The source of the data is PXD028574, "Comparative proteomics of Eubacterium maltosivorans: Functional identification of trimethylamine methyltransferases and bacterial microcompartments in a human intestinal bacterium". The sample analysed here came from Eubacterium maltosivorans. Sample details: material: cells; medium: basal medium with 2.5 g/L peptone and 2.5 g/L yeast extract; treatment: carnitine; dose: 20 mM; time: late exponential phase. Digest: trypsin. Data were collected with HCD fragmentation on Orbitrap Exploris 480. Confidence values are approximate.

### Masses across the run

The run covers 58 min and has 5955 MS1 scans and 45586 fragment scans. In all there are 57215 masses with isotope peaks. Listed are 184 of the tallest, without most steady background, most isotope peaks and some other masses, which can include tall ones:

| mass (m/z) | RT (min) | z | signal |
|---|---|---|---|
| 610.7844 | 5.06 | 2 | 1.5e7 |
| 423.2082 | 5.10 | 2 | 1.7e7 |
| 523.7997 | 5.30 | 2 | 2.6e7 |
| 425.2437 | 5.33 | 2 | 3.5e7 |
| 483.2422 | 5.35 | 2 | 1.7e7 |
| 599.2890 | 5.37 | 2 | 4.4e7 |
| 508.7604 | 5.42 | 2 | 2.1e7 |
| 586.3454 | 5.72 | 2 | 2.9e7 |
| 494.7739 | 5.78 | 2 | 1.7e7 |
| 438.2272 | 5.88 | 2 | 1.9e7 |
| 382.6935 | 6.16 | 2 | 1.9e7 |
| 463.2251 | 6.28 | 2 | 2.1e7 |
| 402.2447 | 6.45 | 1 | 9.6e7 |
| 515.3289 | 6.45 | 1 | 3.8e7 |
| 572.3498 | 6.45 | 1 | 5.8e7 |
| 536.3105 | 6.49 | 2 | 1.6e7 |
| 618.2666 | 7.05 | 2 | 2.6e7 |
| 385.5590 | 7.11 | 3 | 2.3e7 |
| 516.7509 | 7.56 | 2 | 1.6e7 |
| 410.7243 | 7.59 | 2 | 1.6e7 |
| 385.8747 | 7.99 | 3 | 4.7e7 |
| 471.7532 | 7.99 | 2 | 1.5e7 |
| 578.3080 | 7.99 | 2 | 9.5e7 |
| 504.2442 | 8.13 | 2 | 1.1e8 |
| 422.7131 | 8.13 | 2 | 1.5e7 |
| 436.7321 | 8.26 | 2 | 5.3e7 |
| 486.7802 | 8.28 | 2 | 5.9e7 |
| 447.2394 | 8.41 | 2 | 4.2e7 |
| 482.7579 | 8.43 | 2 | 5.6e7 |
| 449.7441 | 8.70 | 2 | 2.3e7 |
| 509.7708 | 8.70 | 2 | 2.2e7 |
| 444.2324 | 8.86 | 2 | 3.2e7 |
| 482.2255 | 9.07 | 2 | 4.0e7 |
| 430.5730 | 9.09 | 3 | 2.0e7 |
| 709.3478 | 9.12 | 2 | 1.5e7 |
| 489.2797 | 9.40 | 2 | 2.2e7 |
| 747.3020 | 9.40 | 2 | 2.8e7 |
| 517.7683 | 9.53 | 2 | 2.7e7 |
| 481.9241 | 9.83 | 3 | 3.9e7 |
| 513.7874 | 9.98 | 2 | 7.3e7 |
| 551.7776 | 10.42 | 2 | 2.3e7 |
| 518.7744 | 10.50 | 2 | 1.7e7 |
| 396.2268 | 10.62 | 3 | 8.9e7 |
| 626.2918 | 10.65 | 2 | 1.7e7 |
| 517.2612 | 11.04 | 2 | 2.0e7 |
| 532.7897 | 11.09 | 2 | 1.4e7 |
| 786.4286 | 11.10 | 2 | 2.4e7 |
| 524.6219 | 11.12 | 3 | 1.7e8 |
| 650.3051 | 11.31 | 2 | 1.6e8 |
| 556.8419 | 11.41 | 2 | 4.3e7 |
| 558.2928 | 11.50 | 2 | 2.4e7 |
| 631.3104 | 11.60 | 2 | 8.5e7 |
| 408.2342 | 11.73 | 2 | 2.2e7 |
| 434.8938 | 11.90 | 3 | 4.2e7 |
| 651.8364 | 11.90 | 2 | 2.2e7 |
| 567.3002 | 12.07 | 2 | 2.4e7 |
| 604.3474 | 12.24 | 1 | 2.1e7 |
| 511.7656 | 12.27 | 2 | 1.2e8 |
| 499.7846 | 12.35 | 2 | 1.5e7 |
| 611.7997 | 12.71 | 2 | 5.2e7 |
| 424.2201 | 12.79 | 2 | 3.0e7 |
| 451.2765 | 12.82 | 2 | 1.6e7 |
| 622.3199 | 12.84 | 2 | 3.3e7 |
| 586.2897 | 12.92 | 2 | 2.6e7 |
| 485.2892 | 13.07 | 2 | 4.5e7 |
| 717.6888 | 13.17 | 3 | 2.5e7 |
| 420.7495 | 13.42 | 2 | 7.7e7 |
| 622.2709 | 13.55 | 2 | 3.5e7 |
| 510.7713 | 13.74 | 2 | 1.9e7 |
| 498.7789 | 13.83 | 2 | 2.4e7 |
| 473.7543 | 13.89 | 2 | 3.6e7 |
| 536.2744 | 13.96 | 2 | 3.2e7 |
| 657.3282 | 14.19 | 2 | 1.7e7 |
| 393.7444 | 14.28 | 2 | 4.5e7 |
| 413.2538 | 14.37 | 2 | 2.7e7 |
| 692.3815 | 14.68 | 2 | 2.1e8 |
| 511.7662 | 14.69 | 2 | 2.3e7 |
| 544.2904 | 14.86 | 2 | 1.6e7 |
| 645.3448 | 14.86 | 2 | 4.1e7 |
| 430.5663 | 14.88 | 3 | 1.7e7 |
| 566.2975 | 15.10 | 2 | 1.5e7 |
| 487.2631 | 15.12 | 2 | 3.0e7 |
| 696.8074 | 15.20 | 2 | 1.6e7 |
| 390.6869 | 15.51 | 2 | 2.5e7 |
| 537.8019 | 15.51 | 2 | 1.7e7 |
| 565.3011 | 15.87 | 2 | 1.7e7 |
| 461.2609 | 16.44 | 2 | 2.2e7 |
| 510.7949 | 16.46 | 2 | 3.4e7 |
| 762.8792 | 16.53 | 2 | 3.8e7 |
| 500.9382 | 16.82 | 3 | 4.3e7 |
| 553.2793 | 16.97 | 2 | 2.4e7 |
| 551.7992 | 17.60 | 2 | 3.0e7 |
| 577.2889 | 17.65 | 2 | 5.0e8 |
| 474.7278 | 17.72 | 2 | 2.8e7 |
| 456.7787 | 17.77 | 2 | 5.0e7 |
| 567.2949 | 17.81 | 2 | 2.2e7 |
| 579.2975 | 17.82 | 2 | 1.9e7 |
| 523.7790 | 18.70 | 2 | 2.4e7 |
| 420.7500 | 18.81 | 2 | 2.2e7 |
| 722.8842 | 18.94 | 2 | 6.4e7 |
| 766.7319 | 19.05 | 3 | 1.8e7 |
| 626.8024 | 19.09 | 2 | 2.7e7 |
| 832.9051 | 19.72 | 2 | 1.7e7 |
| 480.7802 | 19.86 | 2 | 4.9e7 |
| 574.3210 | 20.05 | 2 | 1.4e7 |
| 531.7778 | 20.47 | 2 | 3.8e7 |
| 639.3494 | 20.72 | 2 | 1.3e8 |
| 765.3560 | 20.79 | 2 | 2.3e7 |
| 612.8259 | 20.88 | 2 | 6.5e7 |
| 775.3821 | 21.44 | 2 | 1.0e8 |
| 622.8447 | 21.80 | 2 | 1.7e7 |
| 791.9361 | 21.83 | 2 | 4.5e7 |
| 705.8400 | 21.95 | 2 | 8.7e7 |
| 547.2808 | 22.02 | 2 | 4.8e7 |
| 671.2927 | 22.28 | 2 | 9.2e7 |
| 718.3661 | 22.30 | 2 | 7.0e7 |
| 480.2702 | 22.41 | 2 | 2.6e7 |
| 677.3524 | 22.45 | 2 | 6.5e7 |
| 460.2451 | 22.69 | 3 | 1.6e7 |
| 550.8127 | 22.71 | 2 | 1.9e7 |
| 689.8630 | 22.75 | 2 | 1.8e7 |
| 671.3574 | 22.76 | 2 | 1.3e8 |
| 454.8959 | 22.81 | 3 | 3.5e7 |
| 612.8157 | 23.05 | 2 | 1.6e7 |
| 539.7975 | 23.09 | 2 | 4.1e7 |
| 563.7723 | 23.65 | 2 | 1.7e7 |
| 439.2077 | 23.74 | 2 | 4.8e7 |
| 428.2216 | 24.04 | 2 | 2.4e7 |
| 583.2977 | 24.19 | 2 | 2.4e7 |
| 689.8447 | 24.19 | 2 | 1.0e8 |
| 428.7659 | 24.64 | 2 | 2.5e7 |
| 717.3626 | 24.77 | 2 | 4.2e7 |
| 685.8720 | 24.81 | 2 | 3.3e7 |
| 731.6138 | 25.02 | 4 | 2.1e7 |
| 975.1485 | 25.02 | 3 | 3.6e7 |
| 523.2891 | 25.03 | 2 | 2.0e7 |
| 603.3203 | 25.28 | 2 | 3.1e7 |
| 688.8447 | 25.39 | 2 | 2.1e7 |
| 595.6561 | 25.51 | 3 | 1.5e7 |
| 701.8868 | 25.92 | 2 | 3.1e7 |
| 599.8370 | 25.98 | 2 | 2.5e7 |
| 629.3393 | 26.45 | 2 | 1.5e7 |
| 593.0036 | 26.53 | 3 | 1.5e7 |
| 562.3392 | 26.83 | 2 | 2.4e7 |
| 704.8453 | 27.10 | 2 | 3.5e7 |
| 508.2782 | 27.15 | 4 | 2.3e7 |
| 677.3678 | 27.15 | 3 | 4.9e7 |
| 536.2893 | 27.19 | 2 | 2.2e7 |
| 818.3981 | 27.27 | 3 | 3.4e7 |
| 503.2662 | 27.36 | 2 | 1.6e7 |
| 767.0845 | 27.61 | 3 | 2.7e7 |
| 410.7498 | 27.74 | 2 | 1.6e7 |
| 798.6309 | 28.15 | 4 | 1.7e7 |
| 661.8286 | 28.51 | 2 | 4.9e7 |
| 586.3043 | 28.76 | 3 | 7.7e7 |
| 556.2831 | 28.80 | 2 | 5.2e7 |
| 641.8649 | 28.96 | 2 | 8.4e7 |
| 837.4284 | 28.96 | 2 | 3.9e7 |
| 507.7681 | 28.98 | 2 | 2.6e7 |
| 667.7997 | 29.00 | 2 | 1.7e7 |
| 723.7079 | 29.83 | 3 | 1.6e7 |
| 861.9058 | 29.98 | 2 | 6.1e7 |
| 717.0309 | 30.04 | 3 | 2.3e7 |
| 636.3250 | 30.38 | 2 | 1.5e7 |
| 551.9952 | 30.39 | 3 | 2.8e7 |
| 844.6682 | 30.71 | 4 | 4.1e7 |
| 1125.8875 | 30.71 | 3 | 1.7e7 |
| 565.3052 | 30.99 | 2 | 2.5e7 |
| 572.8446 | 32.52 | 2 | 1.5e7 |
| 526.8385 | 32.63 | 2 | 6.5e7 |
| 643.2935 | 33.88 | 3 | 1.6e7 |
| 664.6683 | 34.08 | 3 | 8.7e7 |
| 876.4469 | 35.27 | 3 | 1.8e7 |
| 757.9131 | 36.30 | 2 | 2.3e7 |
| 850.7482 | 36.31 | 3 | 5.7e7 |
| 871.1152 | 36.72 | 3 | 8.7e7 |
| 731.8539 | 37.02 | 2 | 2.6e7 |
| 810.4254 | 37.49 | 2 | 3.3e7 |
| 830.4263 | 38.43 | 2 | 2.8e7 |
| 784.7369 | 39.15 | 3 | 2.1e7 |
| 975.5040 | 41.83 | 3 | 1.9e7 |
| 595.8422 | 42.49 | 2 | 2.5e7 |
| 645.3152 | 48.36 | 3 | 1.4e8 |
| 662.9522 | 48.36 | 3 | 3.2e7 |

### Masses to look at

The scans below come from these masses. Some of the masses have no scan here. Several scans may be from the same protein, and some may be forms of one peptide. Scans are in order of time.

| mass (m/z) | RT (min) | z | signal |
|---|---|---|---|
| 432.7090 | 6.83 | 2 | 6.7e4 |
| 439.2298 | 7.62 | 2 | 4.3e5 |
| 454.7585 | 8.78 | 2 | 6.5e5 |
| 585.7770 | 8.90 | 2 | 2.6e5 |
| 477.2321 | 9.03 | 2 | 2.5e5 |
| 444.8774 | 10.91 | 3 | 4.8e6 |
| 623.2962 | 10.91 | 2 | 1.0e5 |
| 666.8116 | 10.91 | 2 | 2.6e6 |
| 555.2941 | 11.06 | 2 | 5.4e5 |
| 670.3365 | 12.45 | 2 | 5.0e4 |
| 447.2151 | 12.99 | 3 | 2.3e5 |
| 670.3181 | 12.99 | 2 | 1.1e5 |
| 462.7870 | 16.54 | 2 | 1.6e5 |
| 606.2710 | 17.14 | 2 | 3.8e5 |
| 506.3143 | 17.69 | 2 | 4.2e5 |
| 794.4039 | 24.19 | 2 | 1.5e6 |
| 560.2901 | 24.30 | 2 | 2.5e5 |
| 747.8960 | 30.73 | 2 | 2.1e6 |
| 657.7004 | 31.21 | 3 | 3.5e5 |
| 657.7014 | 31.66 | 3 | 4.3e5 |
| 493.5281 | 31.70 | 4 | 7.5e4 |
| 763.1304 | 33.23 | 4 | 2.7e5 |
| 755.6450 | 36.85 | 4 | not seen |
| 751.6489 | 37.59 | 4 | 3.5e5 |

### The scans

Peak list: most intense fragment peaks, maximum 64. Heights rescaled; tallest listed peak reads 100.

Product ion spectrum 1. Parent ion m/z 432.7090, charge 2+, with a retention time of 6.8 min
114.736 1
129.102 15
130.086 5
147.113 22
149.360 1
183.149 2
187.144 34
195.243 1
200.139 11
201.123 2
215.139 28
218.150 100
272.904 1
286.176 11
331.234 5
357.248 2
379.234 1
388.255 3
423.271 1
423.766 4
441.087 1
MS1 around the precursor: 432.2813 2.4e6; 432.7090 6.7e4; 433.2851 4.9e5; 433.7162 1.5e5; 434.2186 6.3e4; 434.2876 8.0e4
Potential peptides: no peptide assigned

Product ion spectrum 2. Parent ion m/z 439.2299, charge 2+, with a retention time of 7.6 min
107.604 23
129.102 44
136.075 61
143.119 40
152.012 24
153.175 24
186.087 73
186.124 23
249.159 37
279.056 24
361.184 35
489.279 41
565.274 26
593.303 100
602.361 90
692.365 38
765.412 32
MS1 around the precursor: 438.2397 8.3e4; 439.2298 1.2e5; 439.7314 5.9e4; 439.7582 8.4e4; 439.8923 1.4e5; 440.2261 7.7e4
Potential peptides:
* ANVGNQFK - 90%
Peak identities:
y5	593.303
b2	186.087
y1-H2O	129.102
y6	692.365

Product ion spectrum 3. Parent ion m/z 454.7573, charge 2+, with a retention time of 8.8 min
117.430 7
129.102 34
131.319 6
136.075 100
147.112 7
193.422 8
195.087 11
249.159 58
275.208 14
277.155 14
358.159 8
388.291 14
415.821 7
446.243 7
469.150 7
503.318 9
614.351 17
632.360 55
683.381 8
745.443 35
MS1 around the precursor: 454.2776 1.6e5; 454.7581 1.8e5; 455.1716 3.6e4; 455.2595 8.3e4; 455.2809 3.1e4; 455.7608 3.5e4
Potential peptides:
* YLEDIKK - 99%
Peak identities:
imm(Y)	136.075
a2	249.159
y5	632.360
y6	745.443
y1-H2O	129.102
y5-H2O	614.351
y3	388.291
b2	277.155
y2	275.208
y4	503.318
int. LED	358.159
y1	147.112
precursor-NH3++	446.243

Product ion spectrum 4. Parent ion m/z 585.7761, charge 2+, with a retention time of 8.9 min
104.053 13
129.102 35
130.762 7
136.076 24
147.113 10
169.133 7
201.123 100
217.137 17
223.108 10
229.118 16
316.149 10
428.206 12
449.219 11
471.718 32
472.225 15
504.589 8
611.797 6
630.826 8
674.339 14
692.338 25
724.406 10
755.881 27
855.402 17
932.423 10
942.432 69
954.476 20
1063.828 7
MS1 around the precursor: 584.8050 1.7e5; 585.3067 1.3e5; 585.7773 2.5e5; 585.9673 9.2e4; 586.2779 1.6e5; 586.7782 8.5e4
Potential peptides:
* DISYDKNGMK - 99%
Peak identities:
a2	201.123
y8	942.432
y1-H2O	129.102
y8++	471.718
y6	692.338
imm(Y)	136.076
y7	855.402
b2	229.118
y6-H2O	674.339
imm(M)	104.053
y7++	428.206
y4	449.219
b3	316.149
y1	147.113

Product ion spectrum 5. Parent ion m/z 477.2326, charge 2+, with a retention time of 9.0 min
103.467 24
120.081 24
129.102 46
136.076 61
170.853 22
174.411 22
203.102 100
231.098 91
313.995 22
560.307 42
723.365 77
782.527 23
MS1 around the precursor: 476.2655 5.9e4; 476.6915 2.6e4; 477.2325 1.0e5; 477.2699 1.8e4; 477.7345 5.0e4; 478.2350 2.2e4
Potential peptides:
* TEYGIENK - 90%
Peak identities:
a2	203.102
b2	231.098
y6	723.365
imm(Y)	136.076
y1-H2O	129.102
y5	560.307

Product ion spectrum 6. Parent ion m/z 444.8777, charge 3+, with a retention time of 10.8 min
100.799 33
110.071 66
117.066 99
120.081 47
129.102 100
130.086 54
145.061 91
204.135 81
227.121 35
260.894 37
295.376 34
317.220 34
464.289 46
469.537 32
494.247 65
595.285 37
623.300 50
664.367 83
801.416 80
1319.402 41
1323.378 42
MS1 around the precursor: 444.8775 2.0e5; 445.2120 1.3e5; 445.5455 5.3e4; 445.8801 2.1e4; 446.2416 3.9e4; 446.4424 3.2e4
Potential peptides:
* SGSNDAHAEFLGK - 99%
Peak identities:
y1-H2O	129.102
a2	117.066
b2	145.061
y6	664.367
y2	204.135
y7	801.416
imm(H)	110.071
y9++	494.247
y1-NH3	130.086
y12++	623.300
imm(F)	120.081
y4	464.289
y3	317.220

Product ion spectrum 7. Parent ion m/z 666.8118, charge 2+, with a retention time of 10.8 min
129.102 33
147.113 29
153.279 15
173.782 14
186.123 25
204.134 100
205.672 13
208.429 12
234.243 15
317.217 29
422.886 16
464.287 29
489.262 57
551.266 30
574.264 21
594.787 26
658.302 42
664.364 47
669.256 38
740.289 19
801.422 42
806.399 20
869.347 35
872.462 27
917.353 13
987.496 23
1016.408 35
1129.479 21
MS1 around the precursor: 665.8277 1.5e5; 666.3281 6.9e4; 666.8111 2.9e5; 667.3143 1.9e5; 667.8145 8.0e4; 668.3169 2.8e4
Same neutral mass as scan 6, in a different charge state and at about the same time. Shared peaks include that scan's y2, y3, y4, y6 and y7.
Potential peptides:
* SGSNDAHAEFLGK - 99%
Peak identities:
y2	204.134
y6	664.364
precursor-NH3++	658.302
y7	801.422
b7	669.256
b10	1016.408
b9	869.347
y1-H2O	129.102
y10++	551.266
y1	147.113
y4	464.287
y3	317.217
y8	872.462
y11++	594.787
y2-H2O	186.123
y9	987.496
b11	1129.479
b8	740.289

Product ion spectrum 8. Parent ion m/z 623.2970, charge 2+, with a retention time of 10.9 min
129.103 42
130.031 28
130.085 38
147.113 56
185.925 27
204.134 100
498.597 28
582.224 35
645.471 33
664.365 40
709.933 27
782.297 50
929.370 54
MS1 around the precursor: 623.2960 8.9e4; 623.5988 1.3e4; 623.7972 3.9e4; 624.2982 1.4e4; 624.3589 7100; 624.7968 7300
Against scan 7, the neutral mass is about 87.03 Da lighter. The two peak together, so the shorter may have broken off the longer in the ion source. Shared peaks include that scan's y1, y2 and y6. Shifted by that mass: that scan's b7 to 582.224 (b6 here), b10 to 929.370 (b9 here).
Potential peptides:
* GSNDAHAEFLGK - 90%
Peak identities:
y2	204.134
y1	147.113
b9	929.370
b8	782.297
y1-H2O	129.103
y6	664.365
y1-NH3	130.085
b6	582.224

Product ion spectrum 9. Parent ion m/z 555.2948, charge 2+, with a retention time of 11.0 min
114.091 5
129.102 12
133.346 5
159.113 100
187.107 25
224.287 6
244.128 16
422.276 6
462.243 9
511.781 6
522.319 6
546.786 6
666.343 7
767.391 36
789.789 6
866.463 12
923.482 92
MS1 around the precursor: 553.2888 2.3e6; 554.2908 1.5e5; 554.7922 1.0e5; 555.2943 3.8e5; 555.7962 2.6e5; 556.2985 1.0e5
Potential peptides:
* SVGVTDEFKK - 99%
Peak identities:
a2	159.113
y8	923.482
y6	767.391
b2	187.107
b3	244.128
y1-H2O	129.102
y7	866.463
y8++	462.243
y5	666.343
y9++	511.781
y3	422.276
precursor-NH3++	546.786

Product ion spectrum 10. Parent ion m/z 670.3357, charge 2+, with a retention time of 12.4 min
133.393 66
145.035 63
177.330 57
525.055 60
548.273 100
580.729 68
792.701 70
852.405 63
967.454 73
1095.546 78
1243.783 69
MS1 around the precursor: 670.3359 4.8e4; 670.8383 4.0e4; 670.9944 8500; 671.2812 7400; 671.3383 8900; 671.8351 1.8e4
Potential peptides:
* LMKDGIGEGYTR - 90%
Peak identities:
y10++	548.273
y10	1095.546
y9	967.454
y8	852.405

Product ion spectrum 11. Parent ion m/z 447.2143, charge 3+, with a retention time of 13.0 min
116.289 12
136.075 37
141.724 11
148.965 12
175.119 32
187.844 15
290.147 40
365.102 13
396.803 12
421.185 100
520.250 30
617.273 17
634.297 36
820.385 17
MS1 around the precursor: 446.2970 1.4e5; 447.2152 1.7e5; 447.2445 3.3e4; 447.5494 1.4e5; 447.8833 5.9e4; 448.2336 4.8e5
Potential peptides:
* KTFEEANVMDR - 99%
Peak identities:
y3	421.185
y2	290.147
y5	634.297
y1	175.119
y4	520.250
y5-NH3	617.273
b7	820.385

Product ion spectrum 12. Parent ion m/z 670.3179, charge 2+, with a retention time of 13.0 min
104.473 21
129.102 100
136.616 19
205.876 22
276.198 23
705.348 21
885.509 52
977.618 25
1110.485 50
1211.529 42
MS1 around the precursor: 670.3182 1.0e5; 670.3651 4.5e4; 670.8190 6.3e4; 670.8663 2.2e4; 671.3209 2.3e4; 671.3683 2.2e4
Potential peptides:
* KTFEEANVMDR - 90%
Peak identities:
y9	1110.485
y10	1211.529
y6	705.348

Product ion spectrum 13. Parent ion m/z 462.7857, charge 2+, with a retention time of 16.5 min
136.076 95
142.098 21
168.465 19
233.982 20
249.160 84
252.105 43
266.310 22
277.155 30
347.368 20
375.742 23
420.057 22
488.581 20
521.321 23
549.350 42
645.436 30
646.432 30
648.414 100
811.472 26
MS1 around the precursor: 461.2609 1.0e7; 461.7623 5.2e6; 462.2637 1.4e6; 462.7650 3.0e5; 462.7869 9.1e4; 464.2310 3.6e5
Potential peptides:
* IYVVFRK - 70%
Peak identities:
y5	648.414
imm(Y)	136.076
a2	249.160
y4	549.350
b2	277.155
y6	811.472

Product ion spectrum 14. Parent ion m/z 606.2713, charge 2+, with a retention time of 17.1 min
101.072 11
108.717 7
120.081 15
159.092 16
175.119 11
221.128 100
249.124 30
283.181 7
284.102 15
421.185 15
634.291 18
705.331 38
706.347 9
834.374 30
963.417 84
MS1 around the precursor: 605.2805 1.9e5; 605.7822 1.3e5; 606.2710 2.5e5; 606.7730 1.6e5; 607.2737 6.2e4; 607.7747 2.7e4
Against scan 11, the neutral mass is about 128.09 Da lighter. Recurring here: scan 11's y1, y3 and y5.
Potential peptides:
* TFEEANVMDR - 99%
Peak identities:
a2	221.128
y8	963.417
y6	705.331
y7	834.374
b2	249.124
y5	634.291
imm(F)	120.081
y3	421.185
y1	175.119

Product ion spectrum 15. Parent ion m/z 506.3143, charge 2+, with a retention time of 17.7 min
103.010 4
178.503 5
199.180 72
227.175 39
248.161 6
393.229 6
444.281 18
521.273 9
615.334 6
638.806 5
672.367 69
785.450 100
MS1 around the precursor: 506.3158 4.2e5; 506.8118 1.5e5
Potential peptides:
* LIIGGNPVTK - 99%
Peak identities:
y8	785.450
a2	199.180
y7	672.367
b2	227.175
y4	444.281
y2	248.161
y8++	393.229

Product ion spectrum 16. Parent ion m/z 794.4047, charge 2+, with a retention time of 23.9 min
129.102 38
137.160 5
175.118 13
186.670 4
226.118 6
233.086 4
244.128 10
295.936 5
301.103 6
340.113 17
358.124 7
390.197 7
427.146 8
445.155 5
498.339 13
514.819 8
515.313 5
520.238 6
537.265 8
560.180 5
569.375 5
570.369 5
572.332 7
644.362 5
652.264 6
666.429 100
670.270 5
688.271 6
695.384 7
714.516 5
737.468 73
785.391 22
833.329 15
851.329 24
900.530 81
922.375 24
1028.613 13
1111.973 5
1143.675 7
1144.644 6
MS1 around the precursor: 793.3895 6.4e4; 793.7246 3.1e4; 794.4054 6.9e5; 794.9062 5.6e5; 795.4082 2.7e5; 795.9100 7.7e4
Potential peptides: none found

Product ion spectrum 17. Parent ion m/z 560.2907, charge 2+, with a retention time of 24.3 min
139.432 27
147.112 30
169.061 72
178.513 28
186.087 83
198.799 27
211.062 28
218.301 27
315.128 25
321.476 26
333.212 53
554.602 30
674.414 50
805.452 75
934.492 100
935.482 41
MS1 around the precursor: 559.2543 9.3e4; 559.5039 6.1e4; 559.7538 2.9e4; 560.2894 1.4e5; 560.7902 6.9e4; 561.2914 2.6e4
Potential peptides:
* GQEMDLLSVK - 99%
Peak identities:
y8	934.492
b2	186.087
y7	805.452
b2-NH3	169.061
y3	333.212
y6	674.414
y1	147.112
b3	315.128

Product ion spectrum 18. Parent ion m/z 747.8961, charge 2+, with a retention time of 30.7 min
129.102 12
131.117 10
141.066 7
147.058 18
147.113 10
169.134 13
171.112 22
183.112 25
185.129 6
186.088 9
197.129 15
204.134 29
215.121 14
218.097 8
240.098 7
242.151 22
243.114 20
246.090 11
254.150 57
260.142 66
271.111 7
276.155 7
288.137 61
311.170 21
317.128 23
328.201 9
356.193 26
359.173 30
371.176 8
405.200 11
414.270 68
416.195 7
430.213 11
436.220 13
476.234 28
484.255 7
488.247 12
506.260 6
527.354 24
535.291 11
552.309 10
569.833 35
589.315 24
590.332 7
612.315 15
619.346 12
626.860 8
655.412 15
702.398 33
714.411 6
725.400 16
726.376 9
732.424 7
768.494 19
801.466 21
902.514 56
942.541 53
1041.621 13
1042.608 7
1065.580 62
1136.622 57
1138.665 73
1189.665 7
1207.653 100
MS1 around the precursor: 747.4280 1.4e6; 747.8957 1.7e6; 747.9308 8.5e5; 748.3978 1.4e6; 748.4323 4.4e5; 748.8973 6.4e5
Potential peptides:
* LC(pam)AAYTVLLAEEK - 70%
Peak identities:
y11	1207.653
a2	260.142
y9	1065.580
b2	288.137
y10	1136.622
y8	902.514
y6	702.398
b3	359.173
y4	476.234
y5	589.315
int. C(pam)AA	317.128
y7	801.466
y1-H2O	129.102
int. C(pam)A	246.090
b4	430.213
y3	405.200
y1	147.113
int. C(pam)A-CO	218.097
y2	276.155
int. LA	185.129

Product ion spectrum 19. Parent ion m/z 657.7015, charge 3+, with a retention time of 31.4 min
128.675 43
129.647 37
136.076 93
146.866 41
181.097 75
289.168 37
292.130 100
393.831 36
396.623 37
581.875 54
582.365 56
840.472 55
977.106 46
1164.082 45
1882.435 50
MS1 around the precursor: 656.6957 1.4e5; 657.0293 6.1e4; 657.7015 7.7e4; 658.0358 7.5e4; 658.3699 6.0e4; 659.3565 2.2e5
Potential peptides:
* YQWVTMPLALHGTVVKK - 60%
Peak identities:
b2	292.130
imm(Y)	136.076
y15++	840.472
y11++	581.875

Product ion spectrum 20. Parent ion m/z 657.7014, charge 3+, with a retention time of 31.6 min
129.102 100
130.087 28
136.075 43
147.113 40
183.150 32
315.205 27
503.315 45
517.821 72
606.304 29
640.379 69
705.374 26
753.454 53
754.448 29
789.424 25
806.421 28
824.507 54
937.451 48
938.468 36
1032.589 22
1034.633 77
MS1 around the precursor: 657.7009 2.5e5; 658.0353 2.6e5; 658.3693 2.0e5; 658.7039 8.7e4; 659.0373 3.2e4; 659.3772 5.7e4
Potential peptides:
* KYQWVTMPLALHGTVVK - 99%
Peak identities:
y1-H2O	129.102
y10	1034.633
y10++	517.821
y6	640.379
y8	824.507
y7	753.454
b7	937.451
y5	503.315
imm(Y)	136.075
y1	147.113
b4	606.304
b6	806.421
y1-NH3	130.087
b5	705.374

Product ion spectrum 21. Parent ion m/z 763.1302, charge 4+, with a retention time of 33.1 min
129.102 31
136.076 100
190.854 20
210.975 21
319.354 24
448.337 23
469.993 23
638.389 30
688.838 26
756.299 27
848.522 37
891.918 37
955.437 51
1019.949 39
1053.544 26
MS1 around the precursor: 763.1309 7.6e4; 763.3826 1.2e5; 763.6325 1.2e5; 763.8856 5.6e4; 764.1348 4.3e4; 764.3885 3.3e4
Potential peptides:
* LDLKPAPLYEESDMAYFKTHYYGGIK - 60%
Peak identities:
imm(Y)	136.076
y16++	955.437
y17++	1019.949
b8	848.522
y1-H2O	129.102
b6	638.389

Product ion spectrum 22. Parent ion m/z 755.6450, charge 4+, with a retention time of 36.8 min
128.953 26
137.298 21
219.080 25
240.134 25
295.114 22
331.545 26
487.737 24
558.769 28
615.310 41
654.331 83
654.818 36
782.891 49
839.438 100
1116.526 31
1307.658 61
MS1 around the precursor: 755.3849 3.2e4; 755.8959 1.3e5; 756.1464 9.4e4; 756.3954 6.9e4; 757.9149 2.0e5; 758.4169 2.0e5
Potential peptides:
* M(ox)AEGIKGEGLNLIIGSIPYSDKDIGDAVK - 60%
Peak identities:
y16++	839.438
y12++	654.331
y12	1307.658
y15++	782.891
b12++	615.310
b11	1116.526
b11++	558.769
b2	219.080

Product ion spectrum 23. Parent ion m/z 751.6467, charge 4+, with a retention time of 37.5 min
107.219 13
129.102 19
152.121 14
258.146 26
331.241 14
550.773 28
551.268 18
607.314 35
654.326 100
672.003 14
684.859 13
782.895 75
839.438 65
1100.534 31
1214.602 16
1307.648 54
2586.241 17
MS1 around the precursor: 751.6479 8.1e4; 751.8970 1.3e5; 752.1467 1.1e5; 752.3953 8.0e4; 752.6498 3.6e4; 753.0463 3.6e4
Potential peptides:
* MAEGIKGEGLNLIIGSIPYSDKDIGDAVK - 60%
Peak identities:
y12++	654.326
y15++	782.895
y16++	839.438
y12	1307.648
b12++	607.314
b11	1100.534
b11++	550.773
int. IGS	258.146
y1-H2O	129.102

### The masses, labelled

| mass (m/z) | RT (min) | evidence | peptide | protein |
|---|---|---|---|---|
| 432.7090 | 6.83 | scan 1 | no label | - |
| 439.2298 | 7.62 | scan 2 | ANVGNQFK | Transaldolase (A0A4P9C852) |
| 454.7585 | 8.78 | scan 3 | YLEDIKK | Transaldolase (A0A4P9C852) |
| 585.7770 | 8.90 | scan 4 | DISYDKNGMK | Transaldolase (A0A4P9C852) |
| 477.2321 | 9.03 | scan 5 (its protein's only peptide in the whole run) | TEYGIENK | bis(5'-nucleosyl)-tetraphosphatase (symmetrical) (A0A4P9C4A9) (rests on one peptide) |
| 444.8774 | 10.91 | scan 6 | SGSNDAHAEFLGK | M18 family aminopeptidase (A0A4P9C837) |
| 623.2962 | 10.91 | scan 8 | GSNDAHAEFLGK | M18 family aminopeptidase (A0A4P9C837) |
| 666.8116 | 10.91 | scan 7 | SGSNDAHAEFLGK | M18 family aminopeptidase (A0A4P9C837) |
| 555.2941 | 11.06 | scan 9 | SVGVTDEFKK | Transaldolase (A0A4P9C852) |
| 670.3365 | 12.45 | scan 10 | LMKDGIGEGYTR | atpB |
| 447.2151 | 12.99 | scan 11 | KTFEEANVMDR | atpB |
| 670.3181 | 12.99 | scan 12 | KTFEEANVMDR | atpB |
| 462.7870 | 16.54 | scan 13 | IYVVFRK (uncertain) | M18 family aminopeptidase (A0A4P9C837), if the peptide is right |
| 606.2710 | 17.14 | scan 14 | TFEEANVMDR | atpB |
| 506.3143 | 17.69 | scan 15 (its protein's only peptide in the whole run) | LIIGGNPVTK | Cobalamin-binding protein (A0A4P9CD54) (rests on one peptide) |
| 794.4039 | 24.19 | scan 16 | no label | - |
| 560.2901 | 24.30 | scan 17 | GQEMDLLSVK | Transaldolase (A0A4P9C852) |
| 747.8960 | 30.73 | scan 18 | LC(pam)AAYTVLLAEEK (uncertain) | M18 family aminopeptidase (A0A4P9C837), if the peptide is right |
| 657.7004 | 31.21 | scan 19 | YQWVTMPLALHGTVVKK (uncertain) | M18 family aminopeptidase (A0A4P9C837), if the peptide is right |
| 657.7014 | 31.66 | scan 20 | KYQWVTMPLALHGTVVK | M18 family aminopeptidase (A0A4P9C837) |
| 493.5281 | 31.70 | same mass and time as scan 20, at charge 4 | KYQWVTMPLALHGTVVK | M18 family aminopeptidase (A0A4P9C837) |
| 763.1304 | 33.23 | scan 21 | LDLKPAPLYEESDMAYFKTHYYGGIK (uncertain) | M18 family aminopeptidase (A0A4P9C837), if the peptide is right |
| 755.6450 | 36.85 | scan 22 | M(ox)AEGIKGEGLNLIIGSIPYSDKDIGDAVK (uncertain) | M18 family aminopeptidase (A0A4P9C837), if the peptide is right |
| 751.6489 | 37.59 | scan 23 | MAEGIKGEGLNLIIGSIPYSDKDIGDAVK (uncertain) | M18 family aminopeptidase (A0A4P9C837), if the peptide is right |

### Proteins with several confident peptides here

- Scans 2, 3, 4, 9 and 17: 5 peptides of Transaldolase (CPZ25_010075, A0A4P9C852). These scans cover residues 47-56, 91-100, 144-151, 306-312 and 323-332 of its 436 residues.
- Scans 6, 7, 8 and 20: 3 peptides of M18 family aminopeptidase (CPZ25_005430, A0A4P9C837). These scans cover residues 147-163 and 393-405 of its 480 residues. Scans 13, 18, 19, 21, 22 and 23 may belong here too.
- Scans 10, 11, 12 and 14: 3 peptides of V-type ATP synthase beta chain (atpB, A0A4P9C7M2). These scans cover residues 198-208 and 353-364 of its 461 residues.